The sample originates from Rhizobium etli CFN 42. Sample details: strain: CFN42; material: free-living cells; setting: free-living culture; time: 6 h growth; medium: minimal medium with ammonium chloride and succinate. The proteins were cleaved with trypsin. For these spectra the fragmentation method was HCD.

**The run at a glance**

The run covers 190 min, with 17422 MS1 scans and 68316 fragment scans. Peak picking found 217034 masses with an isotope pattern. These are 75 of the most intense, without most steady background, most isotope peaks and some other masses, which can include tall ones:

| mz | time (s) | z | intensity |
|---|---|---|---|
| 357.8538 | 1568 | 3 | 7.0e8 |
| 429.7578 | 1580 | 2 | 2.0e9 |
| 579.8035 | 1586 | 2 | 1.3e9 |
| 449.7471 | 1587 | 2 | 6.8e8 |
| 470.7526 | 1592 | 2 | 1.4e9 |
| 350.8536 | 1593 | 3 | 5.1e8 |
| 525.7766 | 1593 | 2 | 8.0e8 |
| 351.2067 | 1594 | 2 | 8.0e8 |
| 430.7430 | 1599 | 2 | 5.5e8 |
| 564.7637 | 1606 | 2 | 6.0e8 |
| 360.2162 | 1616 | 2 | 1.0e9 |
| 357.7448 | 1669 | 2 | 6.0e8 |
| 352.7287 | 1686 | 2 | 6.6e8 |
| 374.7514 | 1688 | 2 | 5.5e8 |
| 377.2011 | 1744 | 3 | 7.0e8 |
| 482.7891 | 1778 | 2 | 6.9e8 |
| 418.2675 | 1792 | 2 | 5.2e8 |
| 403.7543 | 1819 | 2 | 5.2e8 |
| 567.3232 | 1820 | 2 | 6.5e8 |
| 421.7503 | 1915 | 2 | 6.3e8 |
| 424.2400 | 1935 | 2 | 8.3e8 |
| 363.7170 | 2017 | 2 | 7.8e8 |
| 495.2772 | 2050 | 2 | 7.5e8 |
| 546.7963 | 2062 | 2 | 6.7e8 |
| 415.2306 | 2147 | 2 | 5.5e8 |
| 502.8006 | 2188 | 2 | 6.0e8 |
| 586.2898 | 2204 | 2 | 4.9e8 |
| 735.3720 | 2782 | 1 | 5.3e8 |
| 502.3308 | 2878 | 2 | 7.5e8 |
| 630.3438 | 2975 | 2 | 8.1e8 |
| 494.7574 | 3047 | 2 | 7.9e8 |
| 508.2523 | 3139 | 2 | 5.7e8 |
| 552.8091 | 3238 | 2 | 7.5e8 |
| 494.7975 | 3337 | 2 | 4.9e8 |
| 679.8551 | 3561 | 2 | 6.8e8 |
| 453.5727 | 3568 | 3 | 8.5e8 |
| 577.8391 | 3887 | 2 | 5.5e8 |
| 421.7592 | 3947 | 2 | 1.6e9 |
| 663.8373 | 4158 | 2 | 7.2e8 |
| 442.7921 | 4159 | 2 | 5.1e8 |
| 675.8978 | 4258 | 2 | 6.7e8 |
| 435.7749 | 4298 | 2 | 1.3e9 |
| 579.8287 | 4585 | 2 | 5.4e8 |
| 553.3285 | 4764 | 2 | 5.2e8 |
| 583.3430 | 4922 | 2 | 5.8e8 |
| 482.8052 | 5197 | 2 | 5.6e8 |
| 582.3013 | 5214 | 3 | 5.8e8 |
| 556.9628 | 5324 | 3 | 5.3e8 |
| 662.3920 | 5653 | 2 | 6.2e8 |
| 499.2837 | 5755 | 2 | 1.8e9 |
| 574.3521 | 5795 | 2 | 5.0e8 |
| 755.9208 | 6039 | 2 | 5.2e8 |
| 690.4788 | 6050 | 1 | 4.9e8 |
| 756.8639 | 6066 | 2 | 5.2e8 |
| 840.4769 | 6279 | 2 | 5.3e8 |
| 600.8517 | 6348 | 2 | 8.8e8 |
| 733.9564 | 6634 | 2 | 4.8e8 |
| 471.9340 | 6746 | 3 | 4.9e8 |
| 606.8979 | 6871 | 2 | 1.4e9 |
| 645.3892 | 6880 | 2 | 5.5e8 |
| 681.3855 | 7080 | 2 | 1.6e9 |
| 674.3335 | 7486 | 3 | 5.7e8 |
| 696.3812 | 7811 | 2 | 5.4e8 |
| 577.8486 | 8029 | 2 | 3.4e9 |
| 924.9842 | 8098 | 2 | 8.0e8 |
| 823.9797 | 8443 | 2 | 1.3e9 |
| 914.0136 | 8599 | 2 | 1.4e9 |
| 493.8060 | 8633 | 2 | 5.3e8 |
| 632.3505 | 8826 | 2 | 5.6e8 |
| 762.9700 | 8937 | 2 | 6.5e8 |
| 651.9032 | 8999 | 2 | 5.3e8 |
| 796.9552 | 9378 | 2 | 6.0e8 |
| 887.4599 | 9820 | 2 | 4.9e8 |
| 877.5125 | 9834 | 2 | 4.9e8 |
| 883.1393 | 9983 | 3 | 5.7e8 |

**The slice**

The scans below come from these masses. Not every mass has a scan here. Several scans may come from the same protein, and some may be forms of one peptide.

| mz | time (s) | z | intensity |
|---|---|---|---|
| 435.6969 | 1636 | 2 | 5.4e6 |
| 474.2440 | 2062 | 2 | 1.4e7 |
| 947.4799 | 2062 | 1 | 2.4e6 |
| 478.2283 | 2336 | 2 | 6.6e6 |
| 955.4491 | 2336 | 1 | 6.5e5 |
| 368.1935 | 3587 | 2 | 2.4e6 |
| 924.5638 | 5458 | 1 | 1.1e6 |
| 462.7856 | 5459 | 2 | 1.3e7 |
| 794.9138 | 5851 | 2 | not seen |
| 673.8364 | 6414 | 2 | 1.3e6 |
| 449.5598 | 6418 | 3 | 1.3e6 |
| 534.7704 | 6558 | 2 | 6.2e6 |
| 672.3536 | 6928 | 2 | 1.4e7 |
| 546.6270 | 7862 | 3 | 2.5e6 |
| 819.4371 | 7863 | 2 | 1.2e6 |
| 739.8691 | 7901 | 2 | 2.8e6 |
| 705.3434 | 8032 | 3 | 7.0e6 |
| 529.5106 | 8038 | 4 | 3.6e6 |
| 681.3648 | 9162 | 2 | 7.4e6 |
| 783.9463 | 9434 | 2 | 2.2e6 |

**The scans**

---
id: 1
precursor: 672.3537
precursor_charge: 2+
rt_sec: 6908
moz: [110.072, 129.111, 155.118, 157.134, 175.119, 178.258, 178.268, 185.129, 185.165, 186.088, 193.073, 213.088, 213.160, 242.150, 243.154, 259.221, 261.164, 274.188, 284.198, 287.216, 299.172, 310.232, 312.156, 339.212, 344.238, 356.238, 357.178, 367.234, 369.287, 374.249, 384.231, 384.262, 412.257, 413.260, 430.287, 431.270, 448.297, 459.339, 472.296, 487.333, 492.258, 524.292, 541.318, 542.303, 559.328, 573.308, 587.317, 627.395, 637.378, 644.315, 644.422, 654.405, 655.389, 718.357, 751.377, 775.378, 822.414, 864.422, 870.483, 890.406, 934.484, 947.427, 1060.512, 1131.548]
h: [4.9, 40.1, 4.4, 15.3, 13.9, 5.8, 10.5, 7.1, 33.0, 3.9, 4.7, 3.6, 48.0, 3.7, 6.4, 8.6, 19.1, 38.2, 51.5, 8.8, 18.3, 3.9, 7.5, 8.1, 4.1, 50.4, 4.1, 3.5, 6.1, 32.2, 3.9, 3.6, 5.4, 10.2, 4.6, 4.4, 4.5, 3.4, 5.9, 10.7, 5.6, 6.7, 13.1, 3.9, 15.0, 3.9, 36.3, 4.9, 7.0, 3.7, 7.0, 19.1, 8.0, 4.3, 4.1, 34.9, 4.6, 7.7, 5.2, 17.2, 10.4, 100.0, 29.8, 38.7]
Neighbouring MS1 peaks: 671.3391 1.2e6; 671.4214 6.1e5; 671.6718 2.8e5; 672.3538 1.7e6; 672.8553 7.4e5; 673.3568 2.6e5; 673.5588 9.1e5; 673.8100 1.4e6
Peptide candidates:
* VLAIGDGMPTDVR: 99%
Protein: Hydrolase, haloacid dehalogenase-like family protein (RHE_CH00830, Q2KBZ5)
Fragment matches: y1 at 175.119, y2 at 274.188, y5 at 587.317, y6 at 718.357, y7 at 775.378, y8 at 890.406, y9 at 947.427, y10 at 1060.512, y11 at 1131.548, b2 at 213.160, b3 at 284.198, a2 at 185.165, int(LA-CO) at 157.134, int(LA) at 185.129, int(AIG) at 242.150, int(AIGD) at 357.178

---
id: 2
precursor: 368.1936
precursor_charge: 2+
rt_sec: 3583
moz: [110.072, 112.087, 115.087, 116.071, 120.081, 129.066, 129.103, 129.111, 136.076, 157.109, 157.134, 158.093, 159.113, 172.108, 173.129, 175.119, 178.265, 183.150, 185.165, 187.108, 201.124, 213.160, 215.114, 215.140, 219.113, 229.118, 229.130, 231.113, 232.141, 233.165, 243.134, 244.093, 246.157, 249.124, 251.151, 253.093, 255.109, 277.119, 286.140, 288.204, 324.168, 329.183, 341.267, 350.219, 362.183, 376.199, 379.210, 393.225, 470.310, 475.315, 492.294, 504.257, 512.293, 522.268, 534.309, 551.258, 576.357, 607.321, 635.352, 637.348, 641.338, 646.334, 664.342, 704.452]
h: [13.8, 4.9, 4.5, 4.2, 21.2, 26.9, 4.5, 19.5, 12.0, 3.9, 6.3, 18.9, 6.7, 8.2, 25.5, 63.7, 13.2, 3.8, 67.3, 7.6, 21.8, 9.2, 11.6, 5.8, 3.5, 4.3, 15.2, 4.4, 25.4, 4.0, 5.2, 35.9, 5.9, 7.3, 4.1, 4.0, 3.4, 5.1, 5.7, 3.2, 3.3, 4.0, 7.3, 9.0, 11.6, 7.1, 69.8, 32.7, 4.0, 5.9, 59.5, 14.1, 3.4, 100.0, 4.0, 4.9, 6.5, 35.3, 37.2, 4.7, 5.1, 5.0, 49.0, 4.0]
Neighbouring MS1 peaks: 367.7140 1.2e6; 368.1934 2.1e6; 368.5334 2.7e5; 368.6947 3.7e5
Peptide candidates:
* AGDLFGR: 99%
Protein: diguanylate cyclase (RHE_CH02345, Q2K7R1)
Fragment matches: y1 at 175.119, y2 at 232.141, y3 at 379.210, y4 at 492.294, y5 at 607.321, y6 at 664.342, b2 at 129.066, b3 at 244.093, y1-H2O at 157.109, y1-NH3 at 158.093, y2-NH3 at 215.114, y3-NH3 at 362.183, y6-H2O at 646.334, int(DL-CO) at 201.124, int(DL) at 229.118, int(GDL) at 286.140, imm(R-NH3) at 112.087, imm(F) at 120.081

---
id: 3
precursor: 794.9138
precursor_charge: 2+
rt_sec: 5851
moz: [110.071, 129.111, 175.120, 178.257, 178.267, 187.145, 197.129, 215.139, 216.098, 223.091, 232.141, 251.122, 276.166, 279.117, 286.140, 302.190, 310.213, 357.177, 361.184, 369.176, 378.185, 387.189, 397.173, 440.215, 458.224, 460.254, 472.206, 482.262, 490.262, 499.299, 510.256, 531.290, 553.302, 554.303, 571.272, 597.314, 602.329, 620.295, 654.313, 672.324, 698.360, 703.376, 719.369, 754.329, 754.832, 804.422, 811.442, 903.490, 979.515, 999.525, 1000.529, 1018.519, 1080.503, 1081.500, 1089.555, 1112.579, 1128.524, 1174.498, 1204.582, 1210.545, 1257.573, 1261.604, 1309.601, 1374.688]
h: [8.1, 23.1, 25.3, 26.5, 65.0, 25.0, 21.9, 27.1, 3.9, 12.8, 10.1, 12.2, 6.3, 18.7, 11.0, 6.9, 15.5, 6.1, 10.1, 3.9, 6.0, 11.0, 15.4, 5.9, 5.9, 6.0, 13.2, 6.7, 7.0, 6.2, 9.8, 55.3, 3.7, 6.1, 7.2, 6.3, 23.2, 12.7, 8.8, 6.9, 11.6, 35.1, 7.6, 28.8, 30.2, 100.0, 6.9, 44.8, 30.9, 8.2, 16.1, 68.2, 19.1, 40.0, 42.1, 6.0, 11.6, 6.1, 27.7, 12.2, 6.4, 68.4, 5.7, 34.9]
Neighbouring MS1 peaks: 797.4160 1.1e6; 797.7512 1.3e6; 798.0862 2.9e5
Peptide candidates:
* ITLGDADVTTAPSATR: 99%
Protein: Probable branched-chain amino acid ABC transporter, ATP-binding protein (RHE_CH03449, Q2K4N0)
Fragment matches: y1 at 175.120, y2 at 276.166, y5 at 531.290, y6 at 602.329, y7 at 703.376, y8 at 804.422, y9 at 903.490, y10 at 1018.519, y11 at 1089.555, y12 at 1204.582, y13 at 1261.604, y14 at 1374.688, b2 at 215.139, b2-H2O at 197.129, b3-H2O at 310.213, b5-H2O at 482.262, b6-H2O at 553.302, a2 at 187.145, int(LGD) at 286.140, int(LGDA) at 357.177, int(TLGD) at 387.189

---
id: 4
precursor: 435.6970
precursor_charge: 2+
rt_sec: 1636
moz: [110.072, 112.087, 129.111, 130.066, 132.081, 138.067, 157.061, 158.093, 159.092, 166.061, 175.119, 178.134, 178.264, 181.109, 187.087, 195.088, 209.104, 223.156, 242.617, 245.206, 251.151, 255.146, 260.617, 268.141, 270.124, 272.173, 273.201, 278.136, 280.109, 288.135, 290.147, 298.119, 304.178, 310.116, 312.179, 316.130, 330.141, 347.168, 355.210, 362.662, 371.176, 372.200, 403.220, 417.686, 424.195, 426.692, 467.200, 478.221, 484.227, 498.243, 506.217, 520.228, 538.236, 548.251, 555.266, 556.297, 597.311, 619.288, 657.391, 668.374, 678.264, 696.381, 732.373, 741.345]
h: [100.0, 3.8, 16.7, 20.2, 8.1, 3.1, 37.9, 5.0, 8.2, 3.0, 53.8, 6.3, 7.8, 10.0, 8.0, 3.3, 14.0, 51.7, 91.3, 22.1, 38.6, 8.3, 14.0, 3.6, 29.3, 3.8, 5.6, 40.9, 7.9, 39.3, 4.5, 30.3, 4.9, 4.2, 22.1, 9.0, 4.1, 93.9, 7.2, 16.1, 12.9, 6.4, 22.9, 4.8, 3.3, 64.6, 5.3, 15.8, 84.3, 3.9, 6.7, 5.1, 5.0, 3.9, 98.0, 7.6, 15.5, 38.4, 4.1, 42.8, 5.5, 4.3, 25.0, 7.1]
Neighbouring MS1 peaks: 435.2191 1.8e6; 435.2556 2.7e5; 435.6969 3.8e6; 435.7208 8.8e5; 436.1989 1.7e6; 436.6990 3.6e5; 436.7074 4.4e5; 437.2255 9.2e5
Peptide candidates:
* EWAHGDR: 99%
Protein: Hypothetical conserved protein (RHE_CH03841, Q2K3J8)
Fragment matches: y1 at 175.119, y2 at 290.147, y3 at 347.168, y4 at 484.227, y4²⁺ at 242.617, y5 at 555.266, y5²⁺ at 278.136, y6 at 741.345, y6²⁺ at 371.176, b2 at 316.130, y1-NH3 at 158.093, y3-NH3 at 330.141, y4-NH3 at 467.200, y5-NH3 at 538.236, y6-NH3²⁺ at 362.662, b2-H2O at 298.119, b4-H2O at 506.217, b6-H2O at 678.264, a2 at 288.135, prec-H2O²⁺ at 426.692, int(AH-CO) at 181.109, int(HG) at 195.088, int(AH) at 209.104, int(HGD) at 310.116, imm(H) at 110.072, imm(R-NH3) at 112.087, imm(W) at 159.092

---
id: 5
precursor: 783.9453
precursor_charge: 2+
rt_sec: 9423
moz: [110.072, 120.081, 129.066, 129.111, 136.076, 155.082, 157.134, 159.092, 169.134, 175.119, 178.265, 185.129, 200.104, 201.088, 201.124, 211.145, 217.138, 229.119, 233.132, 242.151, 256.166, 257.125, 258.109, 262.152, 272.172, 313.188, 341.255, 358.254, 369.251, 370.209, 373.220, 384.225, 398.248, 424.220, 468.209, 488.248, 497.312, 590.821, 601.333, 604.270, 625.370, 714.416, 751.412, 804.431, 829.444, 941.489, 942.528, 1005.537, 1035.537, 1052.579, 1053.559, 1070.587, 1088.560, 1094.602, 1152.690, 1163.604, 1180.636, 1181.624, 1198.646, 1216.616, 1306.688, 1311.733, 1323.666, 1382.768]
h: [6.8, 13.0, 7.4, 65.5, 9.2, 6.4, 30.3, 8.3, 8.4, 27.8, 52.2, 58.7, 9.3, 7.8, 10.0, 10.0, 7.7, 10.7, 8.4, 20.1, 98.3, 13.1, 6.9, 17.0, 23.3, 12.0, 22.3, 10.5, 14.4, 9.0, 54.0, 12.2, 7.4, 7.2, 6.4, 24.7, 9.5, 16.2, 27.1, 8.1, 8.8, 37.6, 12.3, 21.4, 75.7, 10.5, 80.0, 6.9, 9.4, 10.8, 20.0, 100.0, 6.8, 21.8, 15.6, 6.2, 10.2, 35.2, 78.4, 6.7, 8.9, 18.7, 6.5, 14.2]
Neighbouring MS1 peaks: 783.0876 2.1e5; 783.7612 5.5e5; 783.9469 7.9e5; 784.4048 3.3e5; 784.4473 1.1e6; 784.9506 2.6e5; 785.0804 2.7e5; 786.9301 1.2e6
Peptide candidates:
* LAALQQLDLLDTPR: 99%
Protein: diguanylate cyclase (RHE_CH02345, Q2K7R1)
Fragment matches: y1 at 175.119, y2 at 272.172, y3 at 373.220, y4 at 488.248, y5 at 601.333, y6 at 714.416, y7 at 829.444, y8 at 942.528, y9 at 1070.587, y10 at 1198.646, y11 at 1311.733, y12 at 1382.768, b2 at 185.129, b3 at 256.166, b4 at 369.251, b5 at 497.312, b6 at 625.370, y9-H2O at 1052.579, y9-NH3 at 1053.559, y10-H2O at 1180.636, y10-NH3 at 1181.624, y10-H2O²⁺ at 590.821, a2 at 157.134, a4 at 341.255, int(LD-CO) at 201.124, int(LD) at 229.119, int(LQ) at 242.151, int(QQ) at 257.125, int(ALQ) at 313.188, int(LQQ) at 370.209, int(AALQ) at 384.225

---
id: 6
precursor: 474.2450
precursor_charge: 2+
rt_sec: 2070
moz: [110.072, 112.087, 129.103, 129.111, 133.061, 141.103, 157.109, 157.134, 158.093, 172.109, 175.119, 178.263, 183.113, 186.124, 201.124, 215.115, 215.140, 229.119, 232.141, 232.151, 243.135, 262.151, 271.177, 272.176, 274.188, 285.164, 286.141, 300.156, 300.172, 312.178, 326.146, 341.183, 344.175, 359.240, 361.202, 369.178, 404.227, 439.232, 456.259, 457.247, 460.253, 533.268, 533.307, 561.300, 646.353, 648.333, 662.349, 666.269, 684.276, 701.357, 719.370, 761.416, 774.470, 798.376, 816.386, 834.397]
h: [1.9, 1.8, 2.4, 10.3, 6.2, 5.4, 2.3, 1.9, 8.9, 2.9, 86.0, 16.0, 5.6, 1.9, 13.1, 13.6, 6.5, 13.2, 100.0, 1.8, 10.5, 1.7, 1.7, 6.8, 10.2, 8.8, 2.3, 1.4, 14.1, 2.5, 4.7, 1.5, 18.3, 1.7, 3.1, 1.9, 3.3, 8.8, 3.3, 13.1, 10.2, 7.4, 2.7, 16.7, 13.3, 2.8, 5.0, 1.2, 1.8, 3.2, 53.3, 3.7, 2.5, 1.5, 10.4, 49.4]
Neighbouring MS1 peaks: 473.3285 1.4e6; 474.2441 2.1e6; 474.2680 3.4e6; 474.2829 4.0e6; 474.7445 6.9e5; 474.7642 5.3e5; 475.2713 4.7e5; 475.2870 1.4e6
Peptide candidates:
* IDGTTGEVR: 99%
Protein: Hypothetical conserved protein (RHE_CH02881, Q2K687)
Fragment matches: y1 at 175.119, y2 at 274.188, y4 at 460.253, y5 at 561.300, y6 at 662.349, y7 at 719.370, y8 at 834.397, b2 at 229.119, b3 at 286.141, y1-H2O at 157.109, y1-NH3 at 158.093, y7-H2O at 701.357, y8-H2O at 816.386, b4-H2O at 369.178, a2 at 201.124, imm(R-NH3) at 112.087

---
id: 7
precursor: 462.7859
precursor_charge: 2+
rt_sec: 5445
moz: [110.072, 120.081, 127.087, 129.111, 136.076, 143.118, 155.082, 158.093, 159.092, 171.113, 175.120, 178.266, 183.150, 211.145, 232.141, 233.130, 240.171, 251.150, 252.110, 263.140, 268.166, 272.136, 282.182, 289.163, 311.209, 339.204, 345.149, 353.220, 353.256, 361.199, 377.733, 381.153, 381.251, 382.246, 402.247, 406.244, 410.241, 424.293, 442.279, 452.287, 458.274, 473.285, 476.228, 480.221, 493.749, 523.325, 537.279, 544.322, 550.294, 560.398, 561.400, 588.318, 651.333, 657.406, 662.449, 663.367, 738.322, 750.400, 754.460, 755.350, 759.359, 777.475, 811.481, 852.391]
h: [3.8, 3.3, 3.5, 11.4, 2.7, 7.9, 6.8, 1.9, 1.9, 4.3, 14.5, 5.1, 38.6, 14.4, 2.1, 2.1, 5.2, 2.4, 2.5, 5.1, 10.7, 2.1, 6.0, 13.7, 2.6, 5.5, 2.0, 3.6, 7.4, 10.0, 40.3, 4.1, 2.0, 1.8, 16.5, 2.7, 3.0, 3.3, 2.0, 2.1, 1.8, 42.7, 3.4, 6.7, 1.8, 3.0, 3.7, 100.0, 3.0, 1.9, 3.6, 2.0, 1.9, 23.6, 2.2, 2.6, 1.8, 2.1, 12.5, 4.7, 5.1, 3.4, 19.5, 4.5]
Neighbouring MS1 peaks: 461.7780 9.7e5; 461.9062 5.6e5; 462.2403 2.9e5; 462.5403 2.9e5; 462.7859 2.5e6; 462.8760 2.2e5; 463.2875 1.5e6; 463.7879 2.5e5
Peptide candidates:
* LGPIAAIGGR: 99%
Protein: Hypothetical conserved protein (RHE_CH02881, Q2K687)
Fragment matches: y1 at 175.120, y2 at 232.141, y3 at 289.163, y4 at 402.247, y5 at 473.285, y6 at 544.322, y7 at 657.406, y8 at 754.460, y8²⁺ at 377.733, y9 at 811.481, y9²⁺ at 406.244, b2 at 171.113, b3 at 268.166, b4 at 381.251, b5 at 452.287, b6 at 523.325, y1-NH3 at 158.093, y3-NH3 at 272.136, a2 at 143.118, a3 at 240.171, a4 at 353.256, a5 at 424.293, int(GP-CO) at 127.087, int(GP) at 155.082, int(PI-CO) at 183.150, int(PI) at 211.145, int(PIA) at 282.182, int(GPIA) at 339.204, int(PIAA) at 353.220

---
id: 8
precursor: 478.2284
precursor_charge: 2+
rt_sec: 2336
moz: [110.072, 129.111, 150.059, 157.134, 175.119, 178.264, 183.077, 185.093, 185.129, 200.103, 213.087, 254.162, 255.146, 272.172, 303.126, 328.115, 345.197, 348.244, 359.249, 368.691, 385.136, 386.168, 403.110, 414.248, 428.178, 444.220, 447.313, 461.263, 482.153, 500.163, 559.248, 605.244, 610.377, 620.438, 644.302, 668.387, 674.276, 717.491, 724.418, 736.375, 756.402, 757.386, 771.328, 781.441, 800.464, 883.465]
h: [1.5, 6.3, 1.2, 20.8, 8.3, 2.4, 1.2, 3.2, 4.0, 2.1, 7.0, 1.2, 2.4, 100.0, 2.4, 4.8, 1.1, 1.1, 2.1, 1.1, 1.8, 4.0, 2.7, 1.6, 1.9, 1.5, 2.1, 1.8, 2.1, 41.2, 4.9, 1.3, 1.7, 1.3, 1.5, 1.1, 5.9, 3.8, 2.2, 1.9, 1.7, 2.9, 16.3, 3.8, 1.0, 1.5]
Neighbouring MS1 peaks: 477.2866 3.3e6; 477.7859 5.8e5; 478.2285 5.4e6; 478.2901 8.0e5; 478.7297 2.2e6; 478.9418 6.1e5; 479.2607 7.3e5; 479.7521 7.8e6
Peptide candidates:
* AIPDDGDPR: 95%
Protein: Hypothetical conserved protein (RHE_CH02881, Q2K687)
Fragment matches: y1 at 175.119, y2 at 272.172, y4 at 444.220, y5 at 559.248, y6 at 674.276, y7 at 771.328, y7²⁺ at 386.168, b2 at 185.129, y2-H2O at 254.162, y2-NH3 at 255.146, a2 at 157.134, int(PD-CO) at 185.093, int(PD) at 213.087, int(PDD) at 328.115, int(PDDG) at 385.136, int(DDGD) at 403.110, int(PDDGD) at 500.163

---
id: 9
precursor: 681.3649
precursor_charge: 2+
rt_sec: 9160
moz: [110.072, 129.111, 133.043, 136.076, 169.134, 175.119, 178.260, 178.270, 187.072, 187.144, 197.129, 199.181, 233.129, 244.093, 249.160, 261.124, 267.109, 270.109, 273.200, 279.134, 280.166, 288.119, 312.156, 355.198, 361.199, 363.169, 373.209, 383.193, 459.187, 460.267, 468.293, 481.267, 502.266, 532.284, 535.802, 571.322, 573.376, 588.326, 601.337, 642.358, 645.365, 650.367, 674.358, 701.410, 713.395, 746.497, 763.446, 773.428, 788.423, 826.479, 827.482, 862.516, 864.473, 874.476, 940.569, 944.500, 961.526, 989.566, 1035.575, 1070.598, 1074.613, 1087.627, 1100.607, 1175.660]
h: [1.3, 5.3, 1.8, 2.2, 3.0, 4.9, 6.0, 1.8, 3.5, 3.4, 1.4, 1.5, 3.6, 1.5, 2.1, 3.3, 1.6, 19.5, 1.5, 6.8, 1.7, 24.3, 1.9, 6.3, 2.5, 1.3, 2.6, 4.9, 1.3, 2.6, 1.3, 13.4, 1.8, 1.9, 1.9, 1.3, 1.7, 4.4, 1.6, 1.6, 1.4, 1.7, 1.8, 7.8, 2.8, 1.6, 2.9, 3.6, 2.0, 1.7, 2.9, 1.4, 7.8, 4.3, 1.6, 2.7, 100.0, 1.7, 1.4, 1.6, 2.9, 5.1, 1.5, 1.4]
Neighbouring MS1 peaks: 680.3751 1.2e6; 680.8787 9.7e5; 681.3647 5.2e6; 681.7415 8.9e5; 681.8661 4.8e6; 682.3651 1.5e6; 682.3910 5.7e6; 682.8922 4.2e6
Peptide candidates:
* ADTLPYLQVWR: 99%
Protein: Hypothetical conserved protein (RHE_CH02881, Q2K687)
Fragment matches: y1 at 175.119, y2 at 361.199, y3 at 460.267, y4 at 588.326, y5 at 701.410, y6 at 864.473, y7 at 961.526, y7²⁺ at 481.267, y8 at 1074.613, y9 at 1175.660, b2 at 187.072, b3 at 288.119, y7-NH3 at 944.500, b3-H2O at 270.109, b4-H2O at 383.193, int(PY-CO) at 233.129, int(PY) at 261.124, int(PYLQ) at 502.266, int(PYLQV) at 601.337, imm(Y) at 136.076

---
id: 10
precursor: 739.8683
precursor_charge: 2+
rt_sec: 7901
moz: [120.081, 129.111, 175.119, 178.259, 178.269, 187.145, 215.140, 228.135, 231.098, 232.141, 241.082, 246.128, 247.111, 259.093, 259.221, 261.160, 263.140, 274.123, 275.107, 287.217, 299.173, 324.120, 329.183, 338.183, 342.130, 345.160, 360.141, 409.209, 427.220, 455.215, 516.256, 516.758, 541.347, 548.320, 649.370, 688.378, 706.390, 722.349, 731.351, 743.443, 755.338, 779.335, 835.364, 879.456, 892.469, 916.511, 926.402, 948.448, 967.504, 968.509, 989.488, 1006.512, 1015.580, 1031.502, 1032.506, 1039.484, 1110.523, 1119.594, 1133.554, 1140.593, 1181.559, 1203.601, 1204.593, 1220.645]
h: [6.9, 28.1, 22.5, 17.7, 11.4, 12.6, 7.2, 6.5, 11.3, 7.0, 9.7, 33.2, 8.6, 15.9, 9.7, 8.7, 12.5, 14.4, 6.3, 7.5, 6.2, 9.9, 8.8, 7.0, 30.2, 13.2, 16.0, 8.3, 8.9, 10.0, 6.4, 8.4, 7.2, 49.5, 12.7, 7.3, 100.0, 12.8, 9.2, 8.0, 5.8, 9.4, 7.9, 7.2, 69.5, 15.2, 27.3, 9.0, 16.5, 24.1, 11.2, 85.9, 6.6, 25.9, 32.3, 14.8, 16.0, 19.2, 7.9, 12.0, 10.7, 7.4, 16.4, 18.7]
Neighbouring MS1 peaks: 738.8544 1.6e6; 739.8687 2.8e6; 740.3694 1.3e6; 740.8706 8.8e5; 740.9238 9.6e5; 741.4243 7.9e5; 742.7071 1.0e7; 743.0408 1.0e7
Peptide candidates:
* EETLNWGTPLYR: 99%
Protein: Hypothetical conserved protein (RHE_CH03841, Q2K3J8)
Fragment matches: y1 at 175.119, y2 at 338.183, y4 at 548.320, y5 at 649.370, y6 at 706.390, y7 at 892.469, y8 at 1006.512, y9 at 1119.594, y10 at 1220.645, b2 at 259.093, b3 at 360.141, y6-H2O at 688.378, y8-NH3 at 989.488, b2-H2O at 241.082, b3-H2O at 342.130, b4-H2O at 455.215, b6-H2O at 755.338, a2 at 231.098, prec-NH3²⁺ at 731.351, int(TL-CO) at 187.145, int(TL) at 215.140, int(LN) at 228.135, int(TLN) at 329.183

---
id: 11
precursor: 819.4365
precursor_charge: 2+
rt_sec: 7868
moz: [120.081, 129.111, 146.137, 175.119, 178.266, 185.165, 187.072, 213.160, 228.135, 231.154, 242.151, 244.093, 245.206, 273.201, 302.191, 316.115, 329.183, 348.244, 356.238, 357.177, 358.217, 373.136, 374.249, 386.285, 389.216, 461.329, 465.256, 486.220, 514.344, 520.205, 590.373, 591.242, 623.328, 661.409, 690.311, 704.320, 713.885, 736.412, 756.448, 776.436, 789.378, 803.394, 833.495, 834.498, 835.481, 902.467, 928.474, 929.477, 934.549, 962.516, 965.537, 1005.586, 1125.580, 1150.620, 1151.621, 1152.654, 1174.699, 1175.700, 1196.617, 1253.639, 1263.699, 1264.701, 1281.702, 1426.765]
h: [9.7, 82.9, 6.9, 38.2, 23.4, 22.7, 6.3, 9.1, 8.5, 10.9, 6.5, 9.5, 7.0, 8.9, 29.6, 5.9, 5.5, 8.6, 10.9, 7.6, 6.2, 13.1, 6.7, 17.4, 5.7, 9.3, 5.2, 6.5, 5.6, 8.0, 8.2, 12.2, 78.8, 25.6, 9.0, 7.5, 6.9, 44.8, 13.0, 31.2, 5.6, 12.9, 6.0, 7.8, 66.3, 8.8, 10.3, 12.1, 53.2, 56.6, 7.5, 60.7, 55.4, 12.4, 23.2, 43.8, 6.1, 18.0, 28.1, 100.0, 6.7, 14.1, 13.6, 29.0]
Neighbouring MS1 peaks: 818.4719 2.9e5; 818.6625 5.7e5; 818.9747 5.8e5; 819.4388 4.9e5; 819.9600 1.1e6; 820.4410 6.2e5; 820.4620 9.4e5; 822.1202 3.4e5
Peptide candidates:
* IGGEEFAVVLPHVDR: 99%
Protein: diguanylate cyclase (RHE_CH02345, Q2K7R1)
Fragment matches: y1 at 175.119, y3 at 389.216, y5 at 623.328, y6 at 736.412, y7 at 835.481, y8 at 934.549, y9 at 1005.586, y10 at 1152.654, y11 at 1281.702, b3 at 228.135, b4 at 357.177, b5 at 486.220, b7 at 704.320, b8 at 803.394, b9 at 902.467, y11-H2O at 1263.699, a4 at 329.183, int(GGE) at 244.093, int(GEE) at 316.115, int(GGEE) at 373.136, imm(F) at 120.081

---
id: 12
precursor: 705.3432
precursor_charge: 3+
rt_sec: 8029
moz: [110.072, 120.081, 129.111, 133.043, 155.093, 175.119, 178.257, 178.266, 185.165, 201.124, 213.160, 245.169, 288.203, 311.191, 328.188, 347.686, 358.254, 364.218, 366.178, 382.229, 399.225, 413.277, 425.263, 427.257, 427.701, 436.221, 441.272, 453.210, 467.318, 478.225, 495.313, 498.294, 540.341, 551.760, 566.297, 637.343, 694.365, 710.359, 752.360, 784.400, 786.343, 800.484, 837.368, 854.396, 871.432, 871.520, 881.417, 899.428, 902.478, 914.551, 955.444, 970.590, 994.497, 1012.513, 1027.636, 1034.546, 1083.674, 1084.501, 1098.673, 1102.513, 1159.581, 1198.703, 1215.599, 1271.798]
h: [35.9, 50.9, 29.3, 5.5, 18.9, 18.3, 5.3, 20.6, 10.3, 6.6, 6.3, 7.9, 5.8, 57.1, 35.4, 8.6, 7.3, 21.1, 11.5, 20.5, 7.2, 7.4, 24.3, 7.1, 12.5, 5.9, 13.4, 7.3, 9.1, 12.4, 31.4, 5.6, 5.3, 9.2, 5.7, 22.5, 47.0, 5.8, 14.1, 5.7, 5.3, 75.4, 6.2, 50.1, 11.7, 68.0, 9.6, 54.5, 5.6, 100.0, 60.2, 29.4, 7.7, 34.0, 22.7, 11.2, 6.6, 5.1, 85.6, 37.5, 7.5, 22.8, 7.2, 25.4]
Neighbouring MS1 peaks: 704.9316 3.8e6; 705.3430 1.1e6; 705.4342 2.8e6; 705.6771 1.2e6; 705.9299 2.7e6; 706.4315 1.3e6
Peptide candidates:
* IDHSLEGFLFTC[Carbamidomethyl]GPDHIR: 99%
Protein: Hypothetical conserved protein (RHE_CH02881, Q2K687)
Fragment matches: y1 at 175.119, y2 at 288.203, y3 at 425.263, y5 at 637.343, y6 at 694.365, y6²⁺ at 347.686, y7 at 854.396, y7²⁺ at 427.701, y8 at 955.444, y8²⁺ at 478.225, y9 at 1102.513, y9²⁺ at 551.760, y10 at 1215.599, b3 at 366.178, b4 at 453.210, b5 at 566.297, b7 at 752.360, b8 at 899.428, b9 at 1012.513, b10 at 1159.581, y7-NH3 at 837.368, y9-H2O at 1084.501, b8-H2O at 881.417, b9-H2O at 994.497, a2 at 201.124, a8 at 871.432, imm(H) at 110.072, imm(F) at 120.081, imm(C(cam)) at 133.043

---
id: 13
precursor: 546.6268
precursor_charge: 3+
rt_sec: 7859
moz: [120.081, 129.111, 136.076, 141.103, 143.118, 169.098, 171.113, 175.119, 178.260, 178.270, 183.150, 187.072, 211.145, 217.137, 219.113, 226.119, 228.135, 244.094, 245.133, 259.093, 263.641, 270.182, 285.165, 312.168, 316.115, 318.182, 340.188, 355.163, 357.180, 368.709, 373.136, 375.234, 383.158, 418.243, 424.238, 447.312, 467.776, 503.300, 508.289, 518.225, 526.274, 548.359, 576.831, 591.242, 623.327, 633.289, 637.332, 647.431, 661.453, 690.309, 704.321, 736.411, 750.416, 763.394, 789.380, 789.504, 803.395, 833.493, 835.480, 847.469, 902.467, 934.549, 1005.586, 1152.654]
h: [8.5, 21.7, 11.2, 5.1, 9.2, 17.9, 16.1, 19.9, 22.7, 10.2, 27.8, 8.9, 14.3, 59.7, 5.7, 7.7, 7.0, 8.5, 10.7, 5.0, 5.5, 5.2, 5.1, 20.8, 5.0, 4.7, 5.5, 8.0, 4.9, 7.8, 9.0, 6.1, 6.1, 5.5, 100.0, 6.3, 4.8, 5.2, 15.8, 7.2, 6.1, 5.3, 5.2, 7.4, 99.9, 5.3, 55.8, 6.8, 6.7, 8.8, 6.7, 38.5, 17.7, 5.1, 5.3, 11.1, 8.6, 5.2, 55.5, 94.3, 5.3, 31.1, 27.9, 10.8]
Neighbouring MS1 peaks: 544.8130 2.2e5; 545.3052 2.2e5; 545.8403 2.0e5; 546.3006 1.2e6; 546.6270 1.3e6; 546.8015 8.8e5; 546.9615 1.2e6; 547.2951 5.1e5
Same neutral mass as scan 11, in a different charge state and at about the same time. Recurring here: scan 11's b9, y1, y5, y6, y7, y8, y9 and y10.
Peptide candidates:
* IGGEEFAVVLPHVDR: 99%
Protein: diguanylate cyclase (RHE_CH02345, Q2K7R1)
Fragment matches: y1 at 175.119, y4 at 526.274, y4²⁺ at 263.641, y5 at 623.327, y5²⁺ at 312.168, y6 at 736.411, y6²⁺ at 368.709, y7 at 835.480, y7²⁺ at 418.243, y8 at 934.549, y8²⁺ at 467.776, y9 at 1005.586, y9²⁺ at 503.300, y10 at 1152.654, y10²⁺ at 576.831, b2 at 171.113, b3 at 228.135, b4 at 357.180, b6 at 633.289, b7 at 704.321, b8 at 803.395, b9 at 902.467, a2 at 143.118, int(GGE) at 244.094, int(AVV) at 270.182, int(GEE) at 316.115, int(FAV) at 318.182, int(GGEE) at 373.136, imm(F) at 120.081

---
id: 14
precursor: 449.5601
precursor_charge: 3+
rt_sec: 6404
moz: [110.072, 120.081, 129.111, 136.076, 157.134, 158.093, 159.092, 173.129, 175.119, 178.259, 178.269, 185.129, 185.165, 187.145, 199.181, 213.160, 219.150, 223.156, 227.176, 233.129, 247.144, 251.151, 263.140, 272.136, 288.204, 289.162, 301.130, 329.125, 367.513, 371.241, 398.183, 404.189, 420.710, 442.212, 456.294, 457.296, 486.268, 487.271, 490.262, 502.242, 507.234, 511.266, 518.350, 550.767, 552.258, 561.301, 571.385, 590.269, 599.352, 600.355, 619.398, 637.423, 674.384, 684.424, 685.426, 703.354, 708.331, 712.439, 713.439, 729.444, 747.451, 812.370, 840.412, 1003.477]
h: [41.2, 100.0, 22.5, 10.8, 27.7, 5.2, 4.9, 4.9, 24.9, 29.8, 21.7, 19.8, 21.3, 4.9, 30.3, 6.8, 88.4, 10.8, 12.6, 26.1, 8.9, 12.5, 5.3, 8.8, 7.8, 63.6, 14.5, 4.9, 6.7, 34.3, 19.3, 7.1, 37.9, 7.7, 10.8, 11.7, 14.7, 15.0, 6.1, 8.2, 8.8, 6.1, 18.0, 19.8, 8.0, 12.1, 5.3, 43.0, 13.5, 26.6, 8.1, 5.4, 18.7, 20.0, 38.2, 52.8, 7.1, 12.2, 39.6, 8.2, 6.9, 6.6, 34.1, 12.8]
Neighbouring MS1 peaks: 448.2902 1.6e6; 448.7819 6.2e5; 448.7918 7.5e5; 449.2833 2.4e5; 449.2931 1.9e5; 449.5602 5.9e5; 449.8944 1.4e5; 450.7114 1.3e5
Peptide candidates:
* FVPYHLWDNR: 99%
Protein: Hypothetical conserved protein (RHE_CH03841, Q2K3J8)
Fragment matches: y1 at 175.119, y2 at 289.162, y3 at 404.189, y4 at 590.269, y5 at 703.354, y6 at 840.412, y6²⁺ at 420.710, y7 at 1003.477, y7²⁺ at 502.242, y8²⁺ at 550.767, y8³⁺ at 367.513, b2 at 247.144, y1-NH3 at 158.093, y2-NH3 at 272.136, a2 at 219.150, int(HL-CO) at 223.156, int(HL) at 251.151, int(YH) at 301.130, int(PYH) at 398.183, int(PYHL) at 511.266, int(HLWD) at 552.258, int(PYHLWD) at 812.370, imm(H) at 110.072, imm(F) at 120.081, imm(Y) at 136.076, imm(W) at 159.092

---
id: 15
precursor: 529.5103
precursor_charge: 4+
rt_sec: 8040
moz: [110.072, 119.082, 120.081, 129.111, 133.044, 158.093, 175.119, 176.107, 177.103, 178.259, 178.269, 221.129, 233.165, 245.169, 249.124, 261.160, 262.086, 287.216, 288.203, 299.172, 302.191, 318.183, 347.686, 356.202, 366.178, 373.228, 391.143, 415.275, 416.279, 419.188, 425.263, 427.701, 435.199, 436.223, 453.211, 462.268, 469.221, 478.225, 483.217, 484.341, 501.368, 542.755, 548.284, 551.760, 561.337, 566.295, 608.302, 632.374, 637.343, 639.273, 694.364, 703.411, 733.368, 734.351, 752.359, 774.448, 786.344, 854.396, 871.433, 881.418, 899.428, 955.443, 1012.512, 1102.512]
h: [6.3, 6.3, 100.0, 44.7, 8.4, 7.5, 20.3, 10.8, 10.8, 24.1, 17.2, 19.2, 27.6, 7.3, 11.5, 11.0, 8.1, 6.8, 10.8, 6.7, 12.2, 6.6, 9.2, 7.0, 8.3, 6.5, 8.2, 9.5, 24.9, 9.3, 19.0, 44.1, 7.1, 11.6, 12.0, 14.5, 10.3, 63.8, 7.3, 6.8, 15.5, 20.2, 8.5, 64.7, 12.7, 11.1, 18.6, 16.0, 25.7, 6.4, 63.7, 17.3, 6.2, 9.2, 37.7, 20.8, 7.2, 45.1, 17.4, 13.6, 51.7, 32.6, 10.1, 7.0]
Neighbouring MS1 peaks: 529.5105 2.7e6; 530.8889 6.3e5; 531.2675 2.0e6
Peptide candidates:
* IDHSLEGFLFTC[Carbamidomethyl]GPDHIR isolated at M+1: 99%
Protein: Hypothetical conserved protein (RHE_CH02881, Q2K687)
Fragment matches: y1 at 175.119, y2 at 288.203, y3 at 425.263, y5 at 637.343, y6 at 694.364, y6²⁺ at 347.686, y7 at 854.396, y7²⁺ at 427.701, y8 at 955.443, y8²⁺ at 478.225, y9 at 1102.512, y9²⁺ at 551.760, y10²⁺ at 608.302, b3 at 366.178, b4 at 453.211, b5 at 566.295, b7 at 752.359, b8 at 899.428, b9 at 1012.512, y1-NH3 at 158.093, y7-NH3²⁺ at 419.188, y8-H2O²⁺ at 469.221, y9-H2O²⁺ at 542.755, b4-H2O at 435.199, b5-H2O at 548.284, b7-H2O at 734.351, b8-H2O at 881.418, a8 at 871.433, int(FT-CO) at 221.129, int(FL-CO) at 233.165, int(FT) at 249.124, int(FL) at 261.160, int(TC[Carbamidomethyl]) at 262.086, int(GFL) at 318.183, imm(H) at 110.072, imm(F) at 120.081, imm(C(cam)) at 133.044

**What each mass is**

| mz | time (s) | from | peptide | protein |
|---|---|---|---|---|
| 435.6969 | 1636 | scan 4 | EWAHGDR | Hypothetical conserved protein (Q2K3J8) |
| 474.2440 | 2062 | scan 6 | IDGTTGEVR | Hypothetical conserved protein (Q2K687) |
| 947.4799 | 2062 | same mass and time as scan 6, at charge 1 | IDGTTGEVR | Hypothetical conserved protein (Q2K687) |
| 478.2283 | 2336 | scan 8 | AIPDDGDPR | Hypothetical conserved protein (Q2K687) |
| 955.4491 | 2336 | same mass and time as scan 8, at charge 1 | AIPDDGDPR | Hypothetical conserved protein (Q2K687) |
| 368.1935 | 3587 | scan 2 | AGDLFGR | diguanylate cyclase (Q2K7R1) |
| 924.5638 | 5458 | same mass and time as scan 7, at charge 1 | LGPIAAIGGR | Hypothetical conserved protein (Q2K687) |
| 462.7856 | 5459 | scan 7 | LGPIAAIGGR | Hypothetical conserved protein (Q2K687) |
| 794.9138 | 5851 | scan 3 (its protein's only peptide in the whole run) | ITLGDADVTTAPSATR | Probable branched-chain amino acid ABC transporter, ATP-binding protein (Q2K4N0) (rests on one peptide) |
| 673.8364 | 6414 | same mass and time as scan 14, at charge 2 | FVPYHLWDNR | Hypothetical conserved protein (Q2K3J8) |
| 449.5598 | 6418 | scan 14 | FVPYHLWDNR | Hypothetical conserved protein (Q2K3J8) |
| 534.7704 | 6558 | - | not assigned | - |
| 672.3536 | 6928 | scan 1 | VLAIGDGMPTDVR | Hydrolase, haloacid dehalogenase-like family protein (Q2KBZ5) |
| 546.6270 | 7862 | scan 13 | IGGEEFAVVLPHVDR | diguanylate cyclase (Q2K7R1) |
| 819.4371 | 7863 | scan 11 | IGGEEFAVVLPHVDR | diguanylate cyclase (Q2K7R1) |
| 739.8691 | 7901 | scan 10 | EETLNWGTPLYR | Hypothetical conserved protein (Q2K3J8) |
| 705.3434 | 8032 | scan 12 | IDHSLEGFLFTC[Carbamidomethyl]GPDHIR | Hypothetical conserved protein (Q2K687) |
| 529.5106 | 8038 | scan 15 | IDHSLEGFLFTC[Carbamidomethyl]GPDHIR isolated at M+1 | Hypothetical conserved protein (Q2K687) |
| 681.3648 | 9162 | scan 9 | ADTLPYLQVWR | Hypothetical conserved protein (Q2K687) |
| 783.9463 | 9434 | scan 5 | LAALQQLDLLDTPR | diguanylate cyclase (Q2K7R1) |

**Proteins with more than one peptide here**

- Scans 2, 5, 11 and 13: 3 peptides of diguanylate cyclase (RHE_CH02345, Q2K7R1). These scans cover residues 22-35 and 243-264 of its 417 residues.
- Scans 4, 10 and 14: 3 peptides of Hypothetical conserved protein (RHE_CH03841, Q2K3J8). These scans cover residues 510-516, 594-605 and 618-627 of its 640 residues.
- Scans 6, 7, 8, 9, 12 and 15: 5 peptides of Hypothetical conserved protein (RHE_CH02881, Q2K687). These scans cover residues 37-63, 124-132, 204-213 and 221-231 of its 279 residues.